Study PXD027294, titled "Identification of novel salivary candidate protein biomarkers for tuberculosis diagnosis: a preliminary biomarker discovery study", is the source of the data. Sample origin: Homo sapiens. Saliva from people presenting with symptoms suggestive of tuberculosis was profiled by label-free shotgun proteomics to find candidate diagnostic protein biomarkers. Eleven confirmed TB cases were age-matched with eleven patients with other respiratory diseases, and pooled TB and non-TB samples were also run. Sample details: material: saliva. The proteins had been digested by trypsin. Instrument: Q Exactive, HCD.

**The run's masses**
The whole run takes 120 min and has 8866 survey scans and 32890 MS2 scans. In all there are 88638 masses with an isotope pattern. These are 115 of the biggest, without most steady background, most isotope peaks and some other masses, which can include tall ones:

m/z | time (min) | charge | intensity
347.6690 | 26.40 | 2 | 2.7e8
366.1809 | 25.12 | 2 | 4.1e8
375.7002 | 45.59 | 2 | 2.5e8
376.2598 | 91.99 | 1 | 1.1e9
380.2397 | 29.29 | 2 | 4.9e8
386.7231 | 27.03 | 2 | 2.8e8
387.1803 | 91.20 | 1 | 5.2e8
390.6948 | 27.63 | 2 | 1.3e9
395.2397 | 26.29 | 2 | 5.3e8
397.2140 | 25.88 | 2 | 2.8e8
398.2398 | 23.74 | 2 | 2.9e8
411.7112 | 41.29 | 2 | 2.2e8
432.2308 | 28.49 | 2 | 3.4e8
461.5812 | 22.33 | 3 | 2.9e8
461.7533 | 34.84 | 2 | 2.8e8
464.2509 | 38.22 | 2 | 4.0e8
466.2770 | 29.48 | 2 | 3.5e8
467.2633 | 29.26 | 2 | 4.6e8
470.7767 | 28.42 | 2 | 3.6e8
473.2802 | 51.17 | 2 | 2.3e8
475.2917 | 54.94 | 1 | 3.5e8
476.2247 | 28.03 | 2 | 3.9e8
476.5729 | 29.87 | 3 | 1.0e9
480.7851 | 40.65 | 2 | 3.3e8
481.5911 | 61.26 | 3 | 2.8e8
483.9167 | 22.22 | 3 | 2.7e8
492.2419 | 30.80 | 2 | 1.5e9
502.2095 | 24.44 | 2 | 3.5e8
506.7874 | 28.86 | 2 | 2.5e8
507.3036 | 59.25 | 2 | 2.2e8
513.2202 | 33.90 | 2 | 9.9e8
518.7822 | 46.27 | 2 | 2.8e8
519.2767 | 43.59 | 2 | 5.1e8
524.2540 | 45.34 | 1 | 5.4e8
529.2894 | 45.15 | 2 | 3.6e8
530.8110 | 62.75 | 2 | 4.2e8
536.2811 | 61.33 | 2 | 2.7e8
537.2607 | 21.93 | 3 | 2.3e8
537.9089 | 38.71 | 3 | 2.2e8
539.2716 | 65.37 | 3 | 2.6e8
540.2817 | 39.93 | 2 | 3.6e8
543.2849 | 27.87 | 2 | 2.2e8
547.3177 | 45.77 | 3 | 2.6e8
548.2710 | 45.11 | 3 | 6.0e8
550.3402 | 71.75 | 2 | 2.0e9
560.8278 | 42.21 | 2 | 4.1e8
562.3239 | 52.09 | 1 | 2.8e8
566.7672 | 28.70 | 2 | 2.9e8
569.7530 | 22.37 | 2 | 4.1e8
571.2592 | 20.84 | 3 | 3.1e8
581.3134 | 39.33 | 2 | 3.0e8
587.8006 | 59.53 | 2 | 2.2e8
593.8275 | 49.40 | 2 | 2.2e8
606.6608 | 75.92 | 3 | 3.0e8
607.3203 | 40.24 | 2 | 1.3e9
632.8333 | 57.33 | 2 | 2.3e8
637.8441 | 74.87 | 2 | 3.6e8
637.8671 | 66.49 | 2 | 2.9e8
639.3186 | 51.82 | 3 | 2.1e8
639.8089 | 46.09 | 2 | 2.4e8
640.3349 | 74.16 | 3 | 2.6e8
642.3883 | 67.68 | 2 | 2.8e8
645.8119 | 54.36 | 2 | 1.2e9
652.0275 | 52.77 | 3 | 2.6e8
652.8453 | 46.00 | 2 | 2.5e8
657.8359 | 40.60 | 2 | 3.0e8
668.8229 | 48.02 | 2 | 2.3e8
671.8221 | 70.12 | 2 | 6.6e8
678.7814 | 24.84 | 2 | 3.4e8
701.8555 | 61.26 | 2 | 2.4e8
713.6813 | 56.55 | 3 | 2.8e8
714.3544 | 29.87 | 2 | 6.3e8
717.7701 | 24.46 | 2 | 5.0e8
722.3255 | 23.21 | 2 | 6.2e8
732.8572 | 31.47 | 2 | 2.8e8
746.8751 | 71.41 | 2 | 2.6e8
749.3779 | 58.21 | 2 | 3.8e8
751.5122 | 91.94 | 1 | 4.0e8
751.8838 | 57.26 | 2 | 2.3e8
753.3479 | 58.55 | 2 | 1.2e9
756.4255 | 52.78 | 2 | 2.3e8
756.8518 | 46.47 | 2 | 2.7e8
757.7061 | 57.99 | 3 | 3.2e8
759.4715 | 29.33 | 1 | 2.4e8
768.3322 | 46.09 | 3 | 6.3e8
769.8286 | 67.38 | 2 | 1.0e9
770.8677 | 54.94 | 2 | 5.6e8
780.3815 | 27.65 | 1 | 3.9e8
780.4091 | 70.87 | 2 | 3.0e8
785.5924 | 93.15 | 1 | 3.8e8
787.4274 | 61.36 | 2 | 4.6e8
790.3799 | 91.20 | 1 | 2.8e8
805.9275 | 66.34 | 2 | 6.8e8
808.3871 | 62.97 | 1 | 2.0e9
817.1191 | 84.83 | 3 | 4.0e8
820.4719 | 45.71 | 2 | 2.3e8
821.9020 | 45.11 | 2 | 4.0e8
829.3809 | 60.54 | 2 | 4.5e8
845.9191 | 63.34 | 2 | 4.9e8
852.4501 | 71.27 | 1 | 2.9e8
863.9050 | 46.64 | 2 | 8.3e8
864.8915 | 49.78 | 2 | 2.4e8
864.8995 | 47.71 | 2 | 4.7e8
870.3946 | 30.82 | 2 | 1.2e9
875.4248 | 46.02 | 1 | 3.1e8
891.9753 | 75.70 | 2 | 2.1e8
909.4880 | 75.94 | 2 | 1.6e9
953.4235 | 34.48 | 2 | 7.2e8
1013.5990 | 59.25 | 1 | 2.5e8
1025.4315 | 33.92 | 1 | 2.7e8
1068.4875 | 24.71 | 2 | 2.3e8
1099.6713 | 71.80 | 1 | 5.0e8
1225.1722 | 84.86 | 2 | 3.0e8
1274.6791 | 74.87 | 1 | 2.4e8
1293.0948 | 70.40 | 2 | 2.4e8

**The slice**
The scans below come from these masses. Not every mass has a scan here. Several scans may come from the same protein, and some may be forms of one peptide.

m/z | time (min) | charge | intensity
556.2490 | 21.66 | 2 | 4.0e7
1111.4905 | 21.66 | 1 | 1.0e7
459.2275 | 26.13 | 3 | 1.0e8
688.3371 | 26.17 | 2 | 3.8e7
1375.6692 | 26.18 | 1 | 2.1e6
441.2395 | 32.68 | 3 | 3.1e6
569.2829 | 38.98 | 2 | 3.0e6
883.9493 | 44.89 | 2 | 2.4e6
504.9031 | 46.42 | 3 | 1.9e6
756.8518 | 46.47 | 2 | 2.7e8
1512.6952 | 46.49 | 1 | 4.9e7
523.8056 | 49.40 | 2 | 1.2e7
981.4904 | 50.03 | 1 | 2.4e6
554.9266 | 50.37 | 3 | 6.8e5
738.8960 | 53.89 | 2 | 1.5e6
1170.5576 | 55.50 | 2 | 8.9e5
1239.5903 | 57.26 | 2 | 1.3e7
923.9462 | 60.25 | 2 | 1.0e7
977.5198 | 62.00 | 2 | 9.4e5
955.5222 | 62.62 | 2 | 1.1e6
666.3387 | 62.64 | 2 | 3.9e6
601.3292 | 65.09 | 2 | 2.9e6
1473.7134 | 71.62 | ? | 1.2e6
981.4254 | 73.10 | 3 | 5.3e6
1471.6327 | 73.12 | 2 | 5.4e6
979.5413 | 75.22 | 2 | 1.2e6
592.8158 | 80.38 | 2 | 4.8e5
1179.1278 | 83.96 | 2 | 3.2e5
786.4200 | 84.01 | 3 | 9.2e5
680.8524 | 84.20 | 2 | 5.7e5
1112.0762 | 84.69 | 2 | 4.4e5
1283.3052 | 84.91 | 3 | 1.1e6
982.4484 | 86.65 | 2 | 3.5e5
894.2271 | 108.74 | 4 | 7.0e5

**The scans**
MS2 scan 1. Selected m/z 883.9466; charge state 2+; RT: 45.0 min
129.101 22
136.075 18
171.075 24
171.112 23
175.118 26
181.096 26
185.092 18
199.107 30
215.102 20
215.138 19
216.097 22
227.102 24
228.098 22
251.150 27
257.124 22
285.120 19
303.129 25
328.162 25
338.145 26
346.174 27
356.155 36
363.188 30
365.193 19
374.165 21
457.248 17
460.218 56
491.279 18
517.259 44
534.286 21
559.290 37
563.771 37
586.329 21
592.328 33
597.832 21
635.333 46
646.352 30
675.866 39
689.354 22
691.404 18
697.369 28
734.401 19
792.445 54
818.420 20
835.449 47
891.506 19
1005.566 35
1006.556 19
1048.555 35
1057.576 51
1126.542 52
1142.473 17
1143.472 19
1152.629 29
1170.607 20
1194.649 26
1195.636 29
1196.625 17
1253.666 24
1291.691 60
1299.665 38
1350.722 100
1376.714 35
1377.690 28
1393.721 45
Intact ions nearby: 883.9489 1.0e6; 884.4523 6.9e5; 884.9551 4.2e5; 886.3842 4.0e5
Best candidate: unassigned

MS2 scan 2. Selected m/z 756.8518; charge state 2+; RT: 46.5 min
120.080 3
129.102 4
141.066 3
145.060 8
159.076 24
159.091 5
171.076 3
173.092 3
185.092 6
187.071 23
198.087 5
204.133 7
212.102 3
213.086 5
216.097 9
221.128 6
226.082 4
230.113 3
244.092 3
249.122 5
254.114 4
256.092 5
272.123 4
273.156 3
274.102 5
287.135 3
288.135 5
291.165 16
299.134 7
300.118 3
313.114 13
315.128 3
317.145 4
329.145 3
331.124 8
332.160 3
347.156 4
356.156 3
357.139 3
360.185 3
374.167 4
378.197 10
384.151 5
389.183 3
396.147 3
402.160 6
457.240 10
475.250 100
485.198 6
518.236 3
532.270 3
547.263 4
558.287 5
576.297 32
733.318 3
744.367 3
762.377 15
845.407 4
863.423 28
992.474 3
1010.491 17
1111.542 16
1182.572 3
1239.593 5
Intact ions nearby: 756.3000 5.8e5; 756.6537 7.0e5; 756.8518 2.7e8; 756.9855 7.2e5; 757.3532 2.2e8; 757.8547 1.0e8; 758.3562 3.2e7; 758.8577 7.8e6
Best candidate: DASGATFTWTPSSGK
Match confidence: 0.99
Source protein: Immunoglobulin alpha-2 heavy chain (P0DOX2) (or a close relative)
Interpreted peaks: {"imm. F": 120.080, "y1-H2O": 129.102, "int SG": 145.060, "a2": 159.076, "imm. W": 159.091, "int AT": 173.092, "int PS": 185.092, "b2": 187.071, "int ASG-H2O": 198.087, "y2": 204.133, "int GAT-H2O": 212.102, "int ASG": 216.097, "int TF-CO": 221.128, "int GAT": 230.113, "int TF": 249.122, "int PSS-H2O": 254.114, "b3-H2O": 256.092, "int PSS": 272.123, "y3-H2O": 273.156, "b3": 274.102, "int ASGA": 287.135, "int TW": 288.135, "y3": 291.165, "b4-H2O": 313.114, "int SGAT": 317.145, "int PSSG": 329.145, "b4": 331.124, "y4-H2O": 360.185, "a5": 374.167, "y4": 378.197, "b5-H2O": 384.151, "int TWT": 389.183, "b5": 402.160, "y5-H2O": 457.240, "y5": 475.250, "b6-H2O": 485.198, "y10-H2O++": 547.263, "y6-H2O": 558.287, "y6": 576.297, "b8-H2O": 733.318, "y7-H2O": 744.367, "y7": 762.377, "y8-H2O": 845.407, "y8": 863.423, "y9-H2O": 992.474, "y9": 1010.491, "y10": 1111.542, "y11": 1182.572, "y12": 1239.593}

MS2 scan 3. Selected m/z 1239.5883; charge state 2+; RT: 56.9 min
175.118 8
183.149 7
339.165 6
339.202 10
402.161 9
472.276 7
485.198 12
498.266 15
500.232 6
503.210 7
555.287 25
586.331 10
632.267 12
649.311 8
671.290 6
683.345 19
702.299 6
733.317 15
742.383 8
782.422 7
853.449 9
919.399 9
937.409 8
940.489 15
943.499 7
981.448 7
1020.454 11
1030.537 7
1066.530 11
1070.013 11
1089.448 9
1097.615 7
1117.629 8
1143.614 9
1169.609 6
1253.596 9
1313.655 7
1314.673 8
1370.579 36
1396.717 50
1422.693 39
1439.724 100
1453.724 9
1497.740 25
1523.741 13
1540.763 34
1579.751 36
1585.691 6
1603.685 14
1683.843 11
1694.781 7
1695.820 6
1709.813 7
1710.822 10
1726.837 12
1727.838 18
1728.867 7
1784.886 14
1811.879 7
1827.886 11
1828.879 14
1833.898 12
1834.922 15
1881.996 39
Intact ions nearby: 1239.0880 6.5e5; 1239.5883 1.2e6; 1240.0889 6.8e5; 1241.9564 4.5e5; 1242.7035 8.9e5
Best candidate: none found

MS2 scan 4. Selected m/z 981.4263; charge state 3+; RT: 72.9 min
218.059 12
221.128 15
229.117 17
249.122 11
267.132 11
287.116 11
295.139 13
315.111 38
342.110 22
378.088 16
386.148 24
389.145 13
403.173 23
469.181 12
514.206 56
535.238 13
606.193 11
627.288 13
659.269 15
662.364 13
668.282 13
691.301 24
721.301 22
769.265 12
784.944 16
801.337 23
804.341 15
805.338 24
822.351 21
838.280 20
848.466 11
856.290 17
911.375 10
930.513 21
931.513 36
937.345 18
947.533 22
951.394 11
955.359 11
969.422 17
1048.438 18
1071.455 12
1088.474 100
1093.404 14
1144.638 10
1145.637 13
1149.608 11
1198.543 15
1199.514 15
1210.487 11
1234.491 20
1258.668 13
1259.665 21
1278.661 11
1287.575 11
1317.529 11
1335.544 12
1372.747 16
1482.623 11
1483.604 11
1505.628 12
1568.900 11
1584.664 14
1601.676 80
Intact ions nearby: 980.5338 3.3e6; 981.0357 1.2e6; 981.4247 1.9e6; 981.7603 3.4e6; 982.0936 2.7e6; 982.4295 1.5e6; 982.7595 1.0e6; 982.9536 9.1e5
Best candidate: DLC[+57.0215]GC[+57.0215]YSVSSVLPGC[+57.0215]AQPWNHGETFT
Match confidence: 0.90
Source protein: Immunoglobulin alpha-2 heavy chain (P0DOX2) (or a close relative)
Interpreted peaks: {"int C[+57.0215]G": 218.059, "b2": 229.117, "y2-H2O": 249.122, "y2": 267.132, "int PGC[+57.0215]": 315.111, "int C[+57.0215]GC[+57.0215]": 378.088, "int PGC[+57.0215]A": 386.148, "b3": 389.145, "y7++": 403.173, "int PGC[+57.0215]AQ": 514.206, "int PWNH": 535.238, "b5": 606.193, "y6": 691.301, "int PWNHGE": 721.301, "b6": 769.265, "y14++": 801.337, "y7": 805.338, "b7-H2O": 838.280, "b7": 856.290, "b8-H2O": 937.345, "b8": 955.359, "y9-NH3": 1071.455, "y9": 1088.474, "y10-H2O": 1198.543, "y10-NH3": 1199.514, "b11-H2O": 1210.487, "y11": 1287.575, "y14-NH3": 1584.664, "y14": 1601.676}

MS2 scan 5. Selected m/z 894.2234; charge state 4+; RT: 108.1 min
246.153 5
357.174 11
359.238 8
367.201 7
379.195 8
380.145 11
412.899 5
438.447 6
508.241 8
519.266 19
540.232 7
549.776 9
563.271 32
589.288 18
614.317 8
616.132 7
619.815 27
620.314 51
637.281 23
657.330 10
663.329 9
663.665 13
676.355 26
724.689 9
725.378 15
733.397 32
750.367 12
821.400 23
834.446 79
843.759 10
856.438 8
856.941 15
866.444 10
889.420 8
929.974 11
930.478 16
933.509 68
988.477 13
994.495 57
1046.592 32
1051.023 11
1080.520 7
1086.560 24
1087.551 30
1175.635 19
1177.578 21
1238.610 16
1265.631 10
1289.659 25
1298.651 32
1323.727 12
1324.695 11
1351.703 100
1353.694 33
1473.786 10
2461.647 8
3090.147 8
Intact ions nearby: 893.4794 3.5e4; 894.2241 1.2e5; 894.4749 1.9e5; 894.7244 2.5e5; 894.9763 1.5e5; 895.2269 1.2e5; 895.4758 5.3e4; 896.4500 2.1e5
Best candidate: SGNTFRPEVHLLPPPSEELALNELVTLTC[+57.0215]LAR
Match confidence: 0.99
Source protein: Immunoglobulin alpha-2 heavy chain (P0DOX2) (or a close relative)
Interpreted peaks: {"y2": 246.153, "int LNE": 357.174, "y3": 359.238, "y6++": 367.201, "int PPPS": 379.195, "y4": 519.266, "b10++": 563.271, "b11++": 619.815, "y5": 620.314, "int PPPSEE": 637.281, "b18+++": 663.329, "b18+++ M+1": 663.665, "b12++": 676.355, "b20+++": 724.689, "y6": 733.397, "y7": 834.446, "b16-H2O++": 856.438, "b16-NH3++": 856.941, "b8": 889.420, "b17++": 929.974, "b17++ M+1": 930.478, "y8": 933.509, "b9": 988.477, "b18++": 994.495, "y9": 1046.592, "b19++": 1051.023, "b20++": 1086.560, "y10": 1175.635, "b11": 1238.610, "y11": 1289.659, "b12": 1351.703, "y13": 1473.786}

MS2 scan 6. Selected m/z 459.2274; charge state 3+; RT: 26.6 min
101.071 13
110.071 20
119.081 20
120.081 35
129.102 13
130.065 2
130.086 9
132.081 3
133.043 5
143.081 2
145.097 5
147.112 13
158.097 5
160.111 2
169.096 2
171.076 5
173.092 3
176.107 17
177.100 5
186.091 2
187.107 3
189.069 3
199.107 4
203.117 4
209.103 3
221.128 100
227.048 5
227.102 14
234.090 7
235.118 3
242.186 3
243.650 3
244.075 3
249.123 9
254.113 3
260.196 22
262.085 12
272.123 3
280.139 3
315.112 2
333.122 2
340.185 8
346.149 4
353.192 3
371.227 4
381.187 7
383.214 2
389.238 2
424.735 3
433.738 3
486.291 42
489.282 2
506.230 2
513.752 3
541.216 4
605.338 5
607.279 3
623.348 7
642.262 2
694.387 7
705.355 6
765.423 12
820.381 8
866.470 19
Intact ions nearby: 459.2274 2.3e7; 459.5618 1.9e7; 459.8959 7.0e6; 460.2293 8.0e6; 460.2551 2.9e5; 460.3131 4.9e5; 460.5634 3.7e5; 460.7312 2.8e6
Best candidate: TFTC[+57.0215]TAAHPELK
Match confidence: 0.99
Source protein: Immunoglobulin alpha-2 heavy chain (P0DOX2) (or a close relative)
Interpreted peaks: {"imm. H": 110.071, "imm. F": 120.081, "y1-H2O": 129.102, "y1-NH3": 130.086, "imm. C(cam)": 133.043, "int AA": 143.081, "int TA-CO": 145.097, "y1": 147.112, "int TA": 173.092, "int PE-CO": 199.107, "int AH": 209.103, "a2": 221.128, "int PE": 227.102, "int TC[+57.0215]-CO": 234.090, "int HP": 235.118, "y2-H2O": 242.186, "y4++": 243.650, "int TC[+57.0215]-H2O": 244.075, "b2": 249.123, "y2": 260.196, "int TC[+57.0215]": 262.085, "int AAH": 280.139, "int C[+57.0215]TA-H2O": 315.112, "int C[+57.0215]TA": 333.122, "int PEL": 340.185, "y3-H2O": 371.227, "int TAAH": 381.187, "y7++": 383.214, "y3": 389.238, "y8-H2O++": 424.735, "y8++": 433.738, "y4": 486.291, "y9++": 513.752, "y5-H2O": 605.338, "y5": 623.348, "y6": 694.387, "y7": 765.423, "y8": 866.470}

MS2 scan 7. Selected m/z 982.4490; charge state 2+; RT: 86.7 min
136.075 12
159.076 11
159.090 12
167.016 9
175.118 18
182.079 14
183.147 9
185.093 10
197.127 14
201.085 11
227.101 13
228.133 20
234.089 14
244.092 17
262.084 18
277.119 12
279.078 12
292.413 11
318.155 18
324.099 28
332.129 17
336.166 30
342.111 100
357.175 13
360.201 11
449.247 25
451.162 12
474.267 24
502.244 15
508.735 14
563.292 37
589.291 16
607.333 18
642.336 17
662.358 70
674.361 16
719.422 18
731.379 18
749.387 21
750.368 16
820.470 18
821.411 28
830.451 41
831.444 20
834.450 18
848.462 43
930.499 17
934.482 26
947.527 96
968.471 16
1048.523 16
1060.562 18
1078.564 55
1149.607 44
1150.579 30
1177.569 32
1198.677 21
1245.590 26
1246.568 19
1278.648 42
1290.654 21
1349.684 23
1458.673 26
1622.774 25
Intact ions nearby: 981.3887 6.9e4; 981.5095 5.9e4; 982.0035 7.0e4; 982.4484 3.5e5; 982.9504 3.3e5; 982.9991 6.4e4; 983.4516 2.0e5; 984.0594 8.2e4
Best candidate: PTHINVSVVMAEADGTC[+57.0215]Y
Match confidence: 0.98
Source protein: Immunoglobulin alpha-2 heavy chain (P0DOX2)
Interpreted peaks: {"imm. Y": 136.075, "int GT": 159.076, "y1": 182.079, "int AE": 201.085, "int IN": 228.133, "int TC[+57.0215]-CO": 234.089, "int ADG": 244.092, "int TC[+57.0215]": 262.084, "b3-H2O": 318.155, "y2-H2O": 324.099, "int MAE": 332.129, "b3": 336.166, "y2": 342.111, "b4": 449.247, "b9++": 474.267, "b5": 563.292, "b6": 662.358, "b7-H2O": 731.379, "b7": 749.387, "a8": 820.470, "b8-H2O": 830.451, "b8": 848.462, "b9-NH3": 930.499, "b9": 947.527, "b10-H2O": 1060.562, "b10": 1078.564, "b11": 1149.607, "b12": 1278.648, "b13": 1349.684, "b16": 1622.774}

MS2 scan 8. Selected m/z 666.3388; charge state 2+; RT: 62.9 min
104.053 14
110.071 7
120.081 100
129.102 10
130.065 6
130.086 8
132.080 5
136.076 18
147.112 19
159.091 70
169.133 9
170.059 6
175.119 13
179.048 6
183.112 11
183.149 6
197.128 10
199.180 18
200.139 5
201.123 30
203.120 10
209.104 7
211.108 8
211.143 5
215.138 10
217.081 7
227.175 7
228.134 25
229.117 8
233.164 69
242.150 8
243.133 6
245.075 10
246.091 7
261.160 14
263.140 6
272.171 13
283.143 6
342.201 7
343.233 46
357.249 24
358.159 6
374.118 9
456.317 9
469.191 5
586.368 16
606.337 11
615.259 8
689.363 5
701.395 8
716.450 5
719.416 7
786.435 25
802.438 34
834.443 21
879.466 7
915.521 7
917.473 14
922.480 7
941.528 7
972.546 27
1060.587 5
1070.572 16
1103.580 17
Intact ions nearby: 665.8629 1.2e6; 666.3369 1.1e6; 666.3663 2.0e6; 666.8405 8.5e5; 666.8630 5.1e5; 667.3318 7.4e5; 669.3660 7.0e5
Best candidate: DIWMGGVSEPLK
Match confidence: 0.80
Source protein: Myeloperoxidase (MPO, P05164), if the peptide is right
Interpreted peaks: {"imm. M": 104.053, "y1-H2O": 129.102, "y1-NH3": 130.086, "y1": 147.112, "imm. W": 159.091, "a2": 201.123, "b2-H2O": 211.108, "b2": 229.117, "int MGG": 246.091, "y3": 357.249, "y8": 786.435, "y9": 917.473}

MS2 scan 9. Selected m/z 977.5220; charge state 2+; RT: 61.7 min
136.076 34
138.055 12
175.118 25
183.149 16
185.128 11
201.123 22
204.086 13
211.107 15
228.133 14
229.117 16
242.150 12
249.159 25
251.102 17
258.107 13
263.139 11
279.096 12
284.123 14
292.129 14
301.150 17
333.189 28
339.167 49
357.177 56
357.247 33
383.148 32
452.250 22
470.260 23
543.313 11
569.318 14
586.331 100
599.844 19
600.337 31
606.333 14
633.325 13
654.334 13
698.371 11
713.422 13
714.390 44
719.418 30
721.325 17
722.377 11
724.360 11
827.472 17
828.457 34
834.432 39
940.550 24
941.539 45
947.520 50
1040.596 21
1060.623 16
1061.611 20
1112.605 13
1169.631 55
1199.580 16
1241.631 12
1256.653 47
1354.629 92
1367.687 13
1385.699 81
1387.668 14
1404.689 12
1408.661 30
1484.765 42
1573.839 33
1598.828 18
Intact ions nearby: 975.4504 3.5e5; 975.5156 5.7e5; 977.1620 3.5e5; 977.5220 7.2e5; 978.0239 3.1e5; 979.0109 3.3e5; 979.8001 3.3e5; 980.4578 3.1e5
Best candidate: no peptide assigned

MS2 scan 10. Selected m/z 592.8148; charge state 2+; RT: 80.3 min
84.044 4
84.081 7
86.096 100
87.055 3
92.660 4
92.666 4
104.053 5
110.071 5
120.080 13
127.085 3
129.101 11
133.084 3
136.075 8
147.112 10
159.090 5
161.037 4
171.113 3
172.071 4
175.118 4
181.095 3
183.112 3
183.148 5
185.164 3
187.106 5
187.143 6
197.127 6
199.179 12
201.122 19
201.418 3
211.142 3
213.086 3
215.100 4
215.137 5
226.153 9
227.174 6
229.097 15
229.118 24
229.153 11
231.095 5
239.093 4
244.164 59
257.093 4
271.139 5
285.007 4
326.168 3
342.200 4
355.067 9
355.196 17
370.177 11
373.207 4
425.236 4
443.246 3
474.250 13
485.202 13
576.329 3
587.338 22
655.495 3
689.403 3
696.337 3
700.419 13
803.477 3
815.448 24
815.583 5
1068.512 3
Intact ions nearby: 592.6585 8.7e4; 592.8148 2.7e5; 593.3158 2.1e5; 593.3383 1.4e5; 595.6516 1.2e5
Best candidate: C[+39.9949]IIDILTEPK
Match confidence: 0.75
Source protein: Furin (FURIN, P09958), if the peptide is right
Interpreted peaks: {"imm. E-H2O": 84.044, "imm. K-NH3": 84.081, "imm. L/I": 86.096, "y1-H2O": 129.101, "y1": 147.112, "int LT-CO": 187.143, "int LT-H2O": 197.127, "int II-CO": 199.179, "int ID-CO": 201.122, "int TE-H2O": 213.086, "int LT": 215.137, "y2-H2O": 226.153, "int II": 227.174, "a2": 229.097, "int ID": 229.118, "int TE": 231.095, "y2": 244.164, "b2": 257.093, "y6-NH3++": 342.200, "y3-H2O": 355.196, "b3": 370.177, "y3": 373.207, "int DILT": 443.246, "y4": 474.250, "b4": 485.202, "y5": 587.338, "y6": 700.419, "y7": 815.448}

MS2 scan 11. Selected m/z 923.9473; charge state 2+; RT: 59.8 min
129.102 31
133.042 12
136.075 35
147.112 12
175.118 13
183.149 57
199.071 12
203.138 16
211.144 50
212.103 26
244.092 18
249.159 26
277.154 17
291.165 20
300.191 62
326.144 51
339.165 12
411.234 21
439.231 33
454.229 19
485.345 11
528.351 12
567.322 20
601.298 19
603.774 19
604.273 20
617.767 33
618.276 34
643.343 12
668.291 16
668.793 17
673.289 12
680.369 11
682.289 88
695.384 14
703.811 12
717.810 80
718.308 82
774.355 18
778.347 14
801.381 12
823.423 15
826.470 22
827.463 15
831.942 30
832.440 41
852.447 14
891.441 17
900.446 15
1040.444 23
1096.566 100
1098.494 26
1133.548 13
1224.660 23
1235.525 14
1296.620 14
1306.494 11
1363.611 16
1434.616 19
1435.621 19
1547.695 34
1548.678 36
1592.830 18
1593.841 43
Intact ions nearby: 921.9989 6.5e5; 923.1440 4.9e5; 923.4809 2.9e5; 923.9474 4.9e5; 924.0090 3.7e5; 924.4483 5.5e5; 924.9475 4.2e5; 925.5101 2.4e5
Best candidate: KGETFSC[+57.0215]MVGHEALPLA
Match confidence: 0.80
Source protein: Immunoglobulin alpha-2 heavy chain (P0DOX2) (or a close relative), if the peptide is right
Interpreted peaks: {"imm. C(cam)": 133.042, "y2": 203.138, "y3": 300.191, "b11++": 617.767, "b12-H2O++": 673.289, "b12++": 682.289, "b13++": 717.810, "b13++ M+1": 718.308, "b14++": 774.355, "b9": 1040.444, "b13": 1434.616, "b13 M+1": 1435.621, "b14": 1547.695}

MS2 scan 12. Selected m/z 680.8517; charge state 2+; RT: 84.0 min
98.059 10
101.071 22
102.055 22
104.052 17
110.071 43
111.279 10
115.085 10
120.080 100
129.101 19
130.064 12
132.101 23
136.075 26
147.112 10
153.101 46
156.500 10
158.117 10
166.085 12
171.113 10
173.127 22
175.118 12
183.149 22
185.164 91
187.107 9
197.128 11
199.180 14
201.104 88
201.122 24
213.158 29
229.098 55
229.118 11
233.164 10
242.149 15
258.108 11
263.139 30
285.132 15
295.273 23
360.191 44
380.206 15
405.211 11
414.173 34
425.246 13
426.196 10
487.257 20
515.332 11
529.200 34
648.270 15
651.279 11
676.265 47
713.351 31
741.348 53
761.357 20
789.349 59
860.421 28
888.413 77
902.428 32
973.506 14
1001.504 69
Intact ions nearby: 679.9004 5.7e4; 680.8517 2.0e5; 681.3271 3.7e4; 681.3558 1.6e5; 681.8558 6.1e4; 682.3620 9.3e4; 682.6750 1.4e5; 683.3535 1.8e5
Best candidate: VLDFEHFLPML
Match confidence: 0.99
Source protein: Myosin light polypeptide 6 (MYL6, P60660)
Interpreted peaks: {"imm. E": 102.055, "imm. M": 104.052, "imm. H": 110.071, "imm. F": 120.080, "y1": 132.101, "a2": 185.164, "b2": 213.158, "y2": 263.139, "y3": 360.191, "int FEH": 414.173, "int DFEH": 529.200, "a6": 713.351, "b6": 741.348, "a7": 860.421, "b7": 888.413, "a8": 973.506, "b8": 1001.504}

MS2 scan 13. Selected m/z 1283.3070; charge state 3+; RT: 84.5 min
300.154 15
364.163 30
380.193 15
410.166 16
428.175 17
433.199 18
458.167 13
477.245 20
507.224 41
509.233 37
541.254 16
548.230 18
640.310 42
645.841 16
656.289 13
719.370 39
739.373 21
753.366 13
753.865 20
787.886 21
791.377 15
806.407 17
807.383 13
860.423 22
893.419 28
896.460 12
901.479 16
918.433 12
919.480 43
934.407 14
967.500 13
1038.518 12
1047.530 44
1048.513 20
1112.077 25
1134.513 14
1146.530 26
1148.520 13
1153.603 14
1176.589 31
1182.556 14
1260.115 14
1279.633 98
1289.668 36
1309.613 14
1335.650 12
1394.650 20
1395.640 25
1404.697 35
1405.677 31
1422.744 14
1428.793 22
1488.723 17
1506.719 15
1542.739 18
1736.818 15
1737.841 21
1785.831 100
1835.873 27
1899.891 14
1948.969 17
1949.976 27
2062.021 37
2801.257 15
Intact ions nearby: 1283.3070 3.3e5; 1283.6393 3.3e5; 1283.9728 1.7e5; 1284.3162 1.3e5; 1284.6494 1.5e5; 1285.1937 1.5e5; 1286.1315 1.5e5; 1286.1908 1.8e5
Best candidate: HLEEPLSLQELDTSSGVLLPFFDPDTNIVYLC[+57.0215]GK via the M+1 peak
Match confidence: 0.85
Source protein: Coronin-1A (CORO1A, P31146)
Interpreted peaks: {"y3": 364.163, "b3": 380.193, "int FFD": 410.166, "int PDTN": 428.175, "y4": 477.245, "int PFFD": 507.224, "b4": 509.233, "int PDTNI": 541.254, "y5": 640.310, "b6": 719.370, "y6": 739.373, "b13++": 753.366, "b13++ M+1": 753.865, "b14-H2O++": 787.886, "b7": 806.407, "b16-NH3++": 860.423, "y15++": 893.419, "b8-H2O": 901.479, "b17++": 918.433, "b8": 919.480, "b9": 1047.530, "b21++": 1153.603, "b10": 1176.589, "y10": 1182.556, "y11": 1279.633, "b11": 1289.668, "y12": 1394.650, "b12": 1404.697, "b13-NH3": 1488.723, "b16": 1736.818, "y15": 1785.831, "b17": 1835.873, "b18": 1948.969, "b18 M+1": 1949.976, "b19": 2062.021}

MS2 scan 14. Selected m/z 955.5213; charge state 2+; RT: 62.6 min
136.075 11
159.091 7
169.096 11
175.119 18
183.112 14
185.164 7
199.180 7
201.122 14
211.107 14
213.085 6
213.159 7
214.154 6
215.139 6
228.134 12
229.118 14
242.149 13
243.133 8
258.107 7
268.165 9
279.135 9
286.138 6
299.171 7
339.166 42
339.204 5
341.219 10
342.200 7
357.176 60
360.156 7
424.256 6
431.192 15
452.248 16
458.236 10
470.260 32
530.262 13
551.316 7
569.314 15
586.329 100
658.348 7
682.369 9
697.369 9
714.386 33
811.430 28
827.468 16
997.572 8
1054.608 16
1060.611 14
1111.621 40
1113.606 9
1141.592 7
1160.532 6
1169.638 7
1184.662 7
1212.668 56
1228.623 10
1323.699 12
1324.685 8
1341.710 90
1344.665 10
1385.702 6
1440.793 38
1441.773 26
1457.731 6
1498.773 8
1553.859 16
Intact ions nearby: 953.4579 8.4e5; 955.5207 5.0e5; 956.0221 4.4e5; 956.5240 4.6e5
Best candidate: EVQLVETGGGLIQPGGSLR
Match confidence: 0.99
Source protein: Immunoglobulin alpha-2 heavy chain (P0DOX2) (or a close relative)
Interpreted peaks: {"y1": 175.119, "int LV-CO": 185.164, "a2": 201.122, "b2-H2O": 211.107, "int LV": 213.159, "int QL-CO": 214.154, "int VQ": 228.134, "b2": 229.118, "int QL": 242.149, "b3-H2O": 339.166, "int IQP": 339.204, "int VQL": 341.219, "int LVE": 342.200, "b3": 357.176, "b4-H2O": 452.248, "b4": 470.260, "b5-H2O": 551.316, "y6": 586.329, "y7": 714.386, "y8": 827.468, "y10": 997.572, "y12": 1111.621, "y13": 1212.668, "y14-H2O": 1323.699, "y14": 1341.710, "y16": 1553.859}

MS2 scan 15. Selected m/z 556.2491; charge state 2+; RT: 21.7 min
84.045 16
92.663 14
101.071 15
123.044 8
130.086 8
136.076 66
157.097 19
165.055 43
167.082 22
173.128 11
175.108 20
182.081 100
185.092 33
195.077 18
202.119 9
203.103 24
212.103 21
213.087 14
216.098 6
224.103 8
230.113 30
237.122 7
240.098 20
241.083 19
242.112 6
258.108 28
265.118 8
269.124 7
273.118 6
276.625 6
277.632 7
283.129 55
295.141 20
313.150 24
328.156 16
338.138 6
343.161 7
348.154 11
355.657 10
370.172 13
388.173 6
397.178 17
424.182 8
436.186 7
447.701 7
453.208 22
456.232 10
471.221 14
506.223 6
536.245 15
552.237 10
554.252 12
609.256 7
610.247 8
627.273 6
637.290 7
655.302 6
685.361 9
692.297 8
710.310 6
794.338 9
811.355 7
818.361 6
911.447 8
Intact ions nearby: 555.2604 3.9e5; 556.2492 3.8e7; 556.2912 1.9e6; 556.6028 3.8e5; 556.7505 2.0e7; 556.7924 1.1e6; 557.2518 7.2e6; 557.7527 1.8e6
Best candidate: QEPSQGTTTY
Match confidence: 0.90
Source protein: Immunoglobulin alpha-2 heavy chain (P0DOX2) (or a close relative)
Interpreted peaks: {"imm. E-H2O": 84.045, "a1": 101.071, "imm. Y": 136.076, "y1": 182.081, "a2": 230.113, "b2-H2O": 240.098, "b2-NH3": 241.083, "b2": 258.108, "y2-H2O": 265.118, "int SQG": 273.118, "y2": 283.129, "int PSQ-H2O": 295.141, "int PSQ": 313.150, "b3-NH3": 338.138, "int PSQG": 370.172, "b4-H2O": 424.182, "int PSQGT": 471.221, "b5-H2O": 552.237, "b6-H2O": 609.256, "b6-NH3": 610.247, "b6": 627.273, "b7-H2O": 710.310, "b8-H2O": 811.355}

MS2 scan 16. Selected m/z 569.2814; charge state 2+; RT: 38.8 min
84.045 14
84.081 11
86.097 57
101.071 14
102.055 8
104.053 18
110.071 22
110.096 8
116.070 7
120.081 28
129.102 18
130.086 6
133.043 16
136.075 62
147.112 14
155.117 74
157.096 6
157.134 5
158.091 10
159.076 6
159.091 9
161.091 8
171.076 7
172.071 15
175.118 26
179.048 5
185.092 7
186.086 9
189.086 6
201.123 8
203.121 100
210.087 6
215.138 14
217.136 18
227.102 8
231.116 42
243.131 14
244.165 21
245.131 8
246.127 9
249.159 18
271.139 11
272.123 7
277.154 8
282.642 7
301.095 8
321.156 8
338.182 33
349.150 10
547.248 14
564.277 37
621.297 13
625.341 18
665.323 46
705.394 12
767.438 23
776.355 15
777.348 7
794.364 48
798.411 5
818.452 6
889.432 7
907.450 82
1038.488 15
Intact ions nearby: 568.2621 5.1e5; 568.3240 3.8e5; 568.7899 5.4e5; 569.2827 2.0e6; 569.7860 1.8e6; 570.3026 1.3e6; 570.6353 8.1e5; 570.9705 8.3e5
Best candidate: VMLETPEYR
Match confidence: 0.90
Source protein: CYFIP-related Rac1 interactor B (CYRIB, Q9NUQ9) (or a close relative)
Interpreted peaks: {"imm. E-H2O": 84.045, "imm. L/I": 86.097, "imm. E": 102.055, "imm. M": 104.053, "imm. Y": 136.075, "y1-NH3": 158.091, "y1": 175.118, "a2": 203.121, "int LE-CO": 215.138, "int ML-CO": 217.136, "int PE": 227.102, "b2": 231.116, "int LE": 243.131, "int ML": 245.131, "y4++": 282.642, "y2-NH3": 321.156, "y2": 338.182, "y4-NH3": 547.248, "y4": 564.277, "y5": 665.323, "y6-H2O": 776.355, "y6": 794.364, "y7-H2O": 889.432, "y7": 907.450, "y8": 1038.488}

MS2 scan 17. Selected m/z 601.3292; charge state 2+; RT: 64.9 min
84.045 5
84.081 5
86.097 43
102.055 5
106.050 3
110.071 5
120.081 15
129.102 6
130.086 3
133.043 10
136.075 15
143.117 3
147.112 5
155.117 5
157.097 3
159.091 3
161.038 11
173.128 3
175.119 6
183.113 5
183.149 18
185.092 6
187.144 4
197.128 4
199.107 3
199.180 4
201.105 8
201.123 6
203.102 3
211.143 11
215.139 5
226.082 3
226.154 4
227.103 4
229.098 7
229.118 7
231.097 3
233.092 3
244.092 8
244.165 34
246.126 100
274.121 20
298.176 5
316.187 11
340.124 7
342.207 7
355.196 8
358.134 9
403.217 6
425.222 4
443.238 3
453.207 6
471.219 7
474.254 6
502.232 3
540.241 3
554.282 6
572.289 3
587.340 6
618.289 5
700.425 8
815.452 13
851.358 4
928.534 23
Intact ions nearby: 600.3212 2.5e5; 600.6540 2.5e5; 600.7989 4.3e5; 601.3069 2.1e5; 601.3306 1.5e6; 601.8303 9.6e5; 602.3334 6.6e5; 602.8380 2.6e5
Best candidate: C[+57.0215]IIDILTEPK
Match confidence: 0.99
Source protein: Furin (FURIN, P09958)
Interpreted peaks: {"imm. E-H2O": 84.045, "imm. K-NH3": 84.081, "imm. L/I": 86.097, "imm. E": 102.055, "y1-H2O": 129.102, "y1-NH3": 130.086, "a1": 133.043, "y1": 147.112, "int LT-CO": 187.144, "int LT-H2O": 197.128, "int EP-CO": 199.107, "int ID-CO": 201.123, "int TE-CO": 203.102, "int LT": 215.139, "y2-H2O": 226.154, "int EP": 227.103, "int ID": 229.118, "int TE": 231.097, "y2": 244.165, "a2": 246.126, "b2": 274.121, "y6-NH3++": 342.207, "y3-H2O": 355.196, "y4": 474.254, "b4": 502.232, "y5": 587.340, "y6": 700.425, "y7": 815.452, "y8": 928.534}

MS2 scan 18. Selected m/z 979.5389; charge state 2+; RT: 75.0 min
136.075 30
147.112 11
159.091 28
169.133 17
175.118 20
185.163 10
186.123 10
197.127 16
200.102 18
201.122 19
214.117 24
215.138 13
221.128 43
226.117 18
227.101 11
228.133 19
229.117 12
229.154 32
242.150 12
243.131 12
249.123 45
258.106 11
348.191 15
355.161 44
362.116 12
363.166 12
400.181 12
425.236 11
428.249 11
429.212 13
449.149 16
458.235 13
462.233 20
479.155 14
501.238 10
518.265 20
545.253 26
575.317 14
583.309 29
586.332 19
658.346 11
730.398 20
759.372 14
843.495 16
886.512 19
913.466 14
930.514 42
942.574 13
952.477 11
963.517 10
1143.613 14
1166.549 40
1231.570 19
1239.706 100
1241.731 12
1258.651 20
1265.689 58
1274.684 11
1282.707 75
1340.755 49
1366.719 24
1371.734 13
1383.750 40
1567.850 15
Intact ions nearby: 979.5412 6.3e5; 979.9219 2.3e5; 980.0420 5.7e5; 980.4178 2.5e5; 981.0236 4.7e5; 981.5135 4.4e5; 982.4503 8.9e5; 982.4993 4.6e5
Best candidate: TFVNITPAEVGVLVGK[+43.0058]DR
Match confidence: 0.40
Source protein: Profilin-1 (PFN1, P07737), if the peptide is right
Interpreted peaks: {"y1": 175.118, "a2": 221.128, "b2": 249.123, "b3": 348.191, "int VNIT": 428.249, "b4": 462.233, "y4-NH3": 501.238, "y4": 518.265, "b5": 575.317, "b6-H2O": 658.346, "y8": 886.512, "y12-NH3": 1265.689, "y12": 1282.707, "y13-NH3": 1366.719, "y13": 1383.750}

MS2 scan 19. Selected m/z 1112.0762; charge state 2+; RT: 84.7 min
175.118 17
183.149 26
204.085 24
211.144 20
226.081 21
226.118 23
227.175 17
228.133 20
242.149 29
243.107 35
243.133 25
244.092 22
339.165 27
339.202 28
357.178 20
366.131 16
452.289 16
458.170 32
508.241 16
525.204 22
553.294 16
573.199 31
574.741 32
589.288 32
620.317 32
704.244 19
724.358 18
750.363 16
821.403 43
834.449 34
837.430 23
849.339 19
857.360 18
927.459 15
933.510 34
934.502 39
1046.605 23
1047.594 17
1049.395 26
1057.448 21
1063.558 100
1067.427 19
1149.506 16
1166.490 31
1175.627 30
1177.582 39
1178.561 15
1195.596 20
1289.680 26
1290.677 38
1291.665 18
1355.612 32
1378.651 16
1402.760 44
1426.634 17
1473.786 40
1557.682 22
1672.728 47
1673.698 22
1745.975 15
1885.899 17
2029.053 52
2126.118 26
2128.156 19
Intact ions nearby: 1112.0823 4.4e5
Compared with scan 5, this peptide measures about 1350.73 Da lighter. The peaks in common include scan 5's y5, y7, y8, y9, y10, y11 and y13.
Best candidate: PPPSEELALNELVTLTC[+57.0215]LAR
Match confidence: 0.90
Source protein: Immunoglobulin alpha-2 heavy chain (P0DOX2) (or a close relative)
Interpreted peaks: {"y1": 175.118, "int LNE-H2O": 339.165, "int LNE": 357.178, "b5": 508.241, "y5": 620.317, "b7": 750.363, "b8": 821.403, "y7": 834.449, "y8": 933.510, "b9": 934.502, "y9": 1046.605, "y19++": 1063.558, "y10": 1175.627, "b11": 1177.582, "y11": 1289.680, "b12": 1290.677, "y12": 1402.760, "y13": 1473.786, "y18": 2029.053, "y19": 2126.118}

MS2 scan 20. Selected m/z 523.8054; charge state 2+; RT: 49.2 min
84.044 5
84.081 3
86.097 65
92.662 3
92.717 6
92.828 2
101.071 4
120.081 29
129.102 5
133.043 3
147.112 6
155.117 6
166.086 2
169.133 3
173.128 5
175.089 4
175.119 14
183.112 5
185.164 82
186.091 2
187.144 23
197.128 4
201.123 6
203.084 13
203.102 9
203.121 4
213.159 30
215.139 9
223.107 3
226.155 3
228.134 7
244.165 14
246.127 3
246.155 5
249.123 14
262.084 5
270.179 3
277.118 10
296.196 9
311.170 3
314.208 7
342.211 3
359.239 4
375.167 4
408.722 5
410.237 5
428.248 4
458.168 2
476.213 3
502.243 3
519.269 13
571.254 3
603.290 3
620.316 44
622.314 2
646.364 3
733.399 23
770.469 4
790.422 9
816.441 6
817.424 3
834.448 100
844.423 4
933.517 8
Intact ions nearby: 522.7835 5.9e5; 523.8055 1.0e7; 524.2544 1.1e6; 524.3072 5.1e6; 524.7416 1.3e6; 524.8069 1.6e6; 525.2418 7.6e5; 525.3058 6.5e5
Against scan 19, this peptide measures about 1176.54 Da lighter. The peaks in common include that scan's y1, y5, y7 and y8.
Best candidate: LVTLTC[+57.0215]LAR
Match confidence: 0.99
Source protein: Immunoglobulin alpha-2 heavy chain (P0DOX2) (or a close relative)
Interpreted peaks: {"imm. L/I": 86.097, "imm. C(cam)": 133.043, "int VT-CO": 173.128, "y1": 175.119, "int VT-H2O": 183.112, "a2": 185.164, "int TL-CO": 187.144, "int TL-H2O": 197.128, "int VT": 201.123, "b2": 213.159, "int TL": 215.139, "y2": 246.155, "int TC[+57.0215]": 262.084, "b3-H2O": 296.196, "b3": 314.208, "y3-NH3": 342.211, "y3": 359.239, "int LTC[+57.0215]": 375.167, "y7-H2O++": 408.722, "int TLTC[+57.0215]": 476.213, "y4-NH3": 502.243, "y4": 519.269, "y5-NH3": 603.290, "y5": 620.316, "y6": 733.399, "y7-H2O": 816.441, "y7-NH3": 817.424, "y7": 834.448, "y8": 933.517}

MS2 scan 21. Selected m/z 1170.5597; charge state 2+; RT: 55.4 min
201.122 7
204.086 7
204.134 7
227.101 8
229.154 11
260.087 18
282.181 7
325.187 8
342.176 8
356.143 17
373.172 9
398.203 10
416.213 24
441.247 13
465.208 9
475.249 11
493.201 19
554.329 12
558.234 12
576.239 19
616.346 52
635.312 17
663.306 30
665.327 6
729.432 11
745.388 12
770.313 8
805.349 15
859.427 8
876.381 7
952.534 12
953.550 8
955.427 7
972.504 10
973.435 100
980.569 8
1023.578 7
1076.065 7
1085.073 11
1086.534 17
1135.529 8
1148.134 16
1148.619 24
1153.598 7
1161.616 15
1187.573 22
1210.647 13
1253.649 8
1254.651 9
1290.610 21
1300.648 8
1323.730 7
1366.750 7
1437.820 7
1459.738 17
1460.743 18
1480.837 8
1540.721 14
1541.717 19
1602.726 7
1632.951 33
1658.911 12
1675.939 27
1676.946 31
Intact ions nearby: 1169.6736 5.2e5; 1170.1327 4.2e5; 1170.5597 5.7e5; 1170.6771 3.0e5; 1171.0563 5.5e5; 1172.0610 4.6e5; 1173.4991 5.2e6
Best candidate: SGDLYTTSSQLTLPATQC[+57.0215]PDGK
Match confidence: 0.99
Source protein: Immunoglobulin alpha-2 heavy chain (P0DOX2) (or a close relative)
Interpreted peaks: {"y2": 204.134, "b3": 260.087, "int LPA": 282.181, "b4": 373.172, "y4-H2O": 398.203, "y4": 416.213, "y5-H2O": 558.234, "y5": 576.239, "y7": 805.349, "y8": 876.381, "y9-H2O": 955.427, "y9": 973.435, "y10": 1086.534, "b11-H2O": 1135.529, "y11": 1187.573, "y12": 1300.648}

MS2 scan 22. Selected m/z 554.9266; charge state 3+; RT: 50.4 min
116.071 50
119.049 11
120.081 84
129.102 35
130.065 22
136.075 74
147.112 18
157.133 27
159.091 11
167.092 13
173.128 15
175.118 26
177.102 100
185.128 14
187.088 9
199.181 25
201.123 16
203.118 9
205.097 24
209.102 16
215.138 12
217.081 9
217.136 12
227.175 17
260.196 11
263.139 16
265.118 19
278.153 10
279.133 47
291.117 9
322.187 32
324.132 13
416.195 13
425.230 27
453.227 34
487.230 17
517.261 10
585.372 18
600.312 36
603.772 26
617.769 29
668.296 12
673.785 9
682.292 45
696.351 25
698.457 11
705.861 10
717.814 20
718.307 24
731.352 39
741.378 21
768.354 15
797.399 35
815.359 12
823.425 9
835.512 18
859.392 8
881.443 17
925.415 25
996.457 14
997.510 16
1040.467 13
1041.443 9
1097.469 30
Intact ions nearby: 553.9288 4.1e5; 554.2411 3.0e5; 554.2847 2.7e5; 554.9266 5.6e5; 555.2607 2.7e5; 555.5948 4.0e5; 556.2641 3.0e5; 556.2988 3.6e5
Best candidate: KGETFSC[+57.0215]MVGHEALP
Match confidence: 0.70
Source protein: Immunoglobulin alpha-2 heavy chain (P0DOX2) (or a close relative), if the peptide is right
Interpreted peaks: {"y1": 116.071, "imm. F": 120.081, "b11++": 617.769, "b12-NH3++": 673.785, "b12++": 682.292, "b13++": 717.814, "b9": 1040.467, "b10": 1097.469}

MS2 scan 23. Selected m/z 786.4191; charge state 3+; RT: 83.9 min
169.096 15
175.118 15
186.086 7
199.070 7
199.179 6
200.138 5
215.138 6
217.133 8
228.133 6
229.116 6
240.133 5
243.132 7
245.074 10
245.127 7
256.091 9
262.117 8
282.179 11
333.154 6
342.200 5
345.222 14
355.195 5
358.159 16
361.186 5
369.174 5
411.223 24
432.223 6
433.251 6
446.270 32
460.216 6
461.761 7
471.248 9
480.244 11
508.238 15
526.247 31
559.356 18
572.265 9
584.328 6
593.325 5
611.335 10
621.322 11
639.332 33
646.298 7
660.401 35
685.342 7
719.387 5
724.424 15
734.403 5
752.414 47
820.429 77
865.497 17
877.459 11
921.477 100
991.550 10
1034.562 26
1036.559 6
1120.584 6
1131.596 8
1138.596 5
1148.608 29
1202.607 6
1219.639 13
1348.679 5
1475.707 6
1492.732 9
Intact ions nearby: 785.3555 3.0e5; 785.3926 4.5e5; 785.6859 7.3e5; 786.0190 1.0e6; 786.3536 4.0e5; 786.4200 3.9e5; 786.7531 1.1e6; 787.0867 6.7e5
Best candidate: PALEDLLLGSEANLTC[+57.0215]TLTGLR
Match confidence: 0.99
Source protein: Immunoglobulin alpha-2 heavy chain (P0DOX2) (or a close relative)
Interpreted peaks: {"b2": 169.096, "y1": 175.118, "int AN": 186.086, "int NL-CO": 200.138, "int LT": 215.138, "int NL": 228.133, "int DL": 229.116, "int LE": 243.132, "int ED": 245.074, "b3": 282.179, "int DLL": 342.200, "y3": 345.222, "int LED": 358.159, "b4": 411.223, "y4": 446.270, "b5-H2O": 508.238, "b5": 526.247, "y5": 559.356, "a6": 611.335, "b6-H2O": 621.322, "b6": 639.332, "y6": 660.401, "a7": 724.424, "b7-H2O": 734.403, "b7": 752.414, "y7": 820.429, "b8": 865.497, "y8": 921.477, "y9": 1034.562, "b11-H2O": 1120.584, "b11": 1138.596, "y10": 1148.608, "y11-NH3": 1202.607, "y11": 1219.639, "y12": 1348.679, "y14-NH3": 1475.707, "y14": 1492.732}

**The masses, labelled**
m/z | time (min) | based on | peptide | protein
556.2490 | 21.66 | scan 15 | QEPSQGTTTY | Immunoglobulin alpha-2 heavy chain (P0DOX2) (or a close relative)
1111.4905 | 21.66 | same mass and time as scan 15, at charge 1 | QEPSQGTTTY | Immunoglobulin alpha-2 heavy chain (P0DOX2) (or a close relative)
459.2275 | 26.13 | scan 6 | TFTC[+57.0215]TAAHPELK | Immunoglobulin alpha-2 heavy chain (P0DOX2) (or a close relative)
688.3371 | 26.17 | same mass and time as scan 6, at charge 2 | TFTC[+57.0215]TAAHPELK | Immunoglobulin alpha-2 heavy chain (P0DOX2) (or a close relative)
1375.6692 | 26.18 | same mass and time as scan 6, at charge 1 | TFTC[+57.0215]TAAHPELK | Immunoglobulin alpha-2 heavy chain (P0DOX2) (or a close relative)
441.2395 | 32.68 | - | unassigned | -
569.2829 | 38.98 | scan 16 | VMLETPEYR | CYRIB (or a close relative)
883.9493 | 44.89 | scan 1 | unassigned | -
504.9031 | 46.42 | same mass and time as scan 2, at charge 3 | DASGATFTWTPSSGK | Immunoglobulin alpha-2 heavy chain (P0DOX2) (or a close relative)
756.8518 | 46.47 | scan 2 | DASGATFTWTPSSGK | Immunoglobulin alpha-2 heavy chain (P0DOX2) (or a close relative)
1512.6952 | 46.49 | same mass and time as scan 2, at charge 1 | DASGATFTWTPSSGK | Immunoglobulin alpha-2 heavy chain (P0DOX2) (or a close relative)
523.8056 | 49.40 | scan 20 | LVTLTC[+57.0215]LAR | Immunoglobulin alpha-2 heavy chain (P0DOX2) (or a close relative)
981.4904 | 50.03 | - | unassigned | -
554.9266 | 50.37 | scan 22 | KGETFSC[+57.0215]MVGHEALP (uncertain) | Immunoglobulin alpha-2 heavy chain (P0DOX2) (or a close relative), if the peptide is right
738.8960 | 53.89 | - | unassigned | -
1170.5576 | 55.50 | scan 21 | SGDLYTTSSQLTLPATQC[+57.0215]PDGK | Immunoglobulin alpha-2 heavy chain (P0DOX2) (or a close relative)
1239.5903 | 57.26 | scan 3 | unassigned | -
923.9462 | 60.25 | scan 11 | KGETFSC[+57.0215]MVGHEALPLA (uncertain) | Immunoglobulin alpha-2 heavy chain (P0DOX2) (or a close relative), if the peptide is right
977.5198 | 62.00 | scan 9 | unassigned | -
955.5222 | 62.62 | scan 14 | EVQLVETGGGLIQPGGSLR | Immunoglobulin alpha-2 heavy chain (P0DOX2) (or a close relative)
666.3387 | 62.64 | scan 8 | DIWMGGVSEPLK (uncertain) | MPO, if the peptide is right
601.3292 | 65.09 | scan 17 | C[+57.0215]IIDILTEPK | FURIN
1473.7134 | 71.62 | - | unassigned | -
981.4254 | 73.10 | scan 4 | DLC[+57.0215]GC[+57.0215]YSVSSVLPGC[+57.0215]AQPWNHGETFT | Immunoglobulin alpha-2 heavy chain (P0DOX2) (or a close relative)
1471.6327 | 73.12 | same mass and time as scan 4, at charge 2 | DLC[+57.0215]GC[+57.0215]YSVSSVLPGC[+57.0215]AQPWNHGETFT | Immunoglobulin alpha-2 heavy chain (P0DOX2) (or a close relative)
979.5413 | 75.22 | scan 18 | TFVNITPAEVGVLVGK[+43.0058]DR (only a guess) | PFN1, if the peptide is right
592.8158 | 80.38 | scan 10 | C[+39.9949]IIDILTEPK (uncertain) | FURIN, if the peptide is right
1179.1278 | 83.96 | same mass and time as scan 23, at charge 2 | PALEDLLLGSEANLTC[+57.0215]TLTGLR | Immunoglobulin alpha-2 heavy chain (P0DOX2) (or a close relative)
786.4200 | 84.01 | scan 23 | PALEDLLLGSEANLTC[+57.0215]TLTGLR | Immunoglobulin alpha-2 heavy chain (P0DOX2) (or a close relative)
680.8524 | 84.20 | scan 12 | VLDFEHFLPML | MYL6
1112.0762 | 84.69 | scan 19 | PPPSEELALNELVTLTC[+57.0215]LAR | Immunoglobulin alpha-2 heavy chain (P0DOX2) (or a close relative)
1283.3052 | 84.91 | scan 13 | HLEEPLSLQELDTSSGVLLPFFDPDTNIVYLC[+57.0215]GK via the M+1 peak | CORO1A
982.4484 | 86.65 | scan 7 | PTHINVSVVMAEADGTC[+57.0215]Y | Immunoglobulin alpha-2 heavy chain (P0DOX2)
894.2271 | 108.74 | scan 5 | SGNTFRPEVHLLPPPSEELALNELVTLTC[+57.0215]LAR | Immunoglobulin alpha-2 heavy chain (P0DOX2) (or a close relative)

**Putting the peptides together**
- Scans 2, 4, 5, 6, 7, 14, 15, 19, 20, 21 and 23: 11 peptides of Immunoglobulin alpha-2 heavy chain (P0DOX2). These scans cover residues 1-19, 175-196, 234-270, 280-314, 324-355, 385-394 and 438-455 of its 455 residues. 10 of the peptides could also come from a close relative. Scans 11 and 22 may belong here too.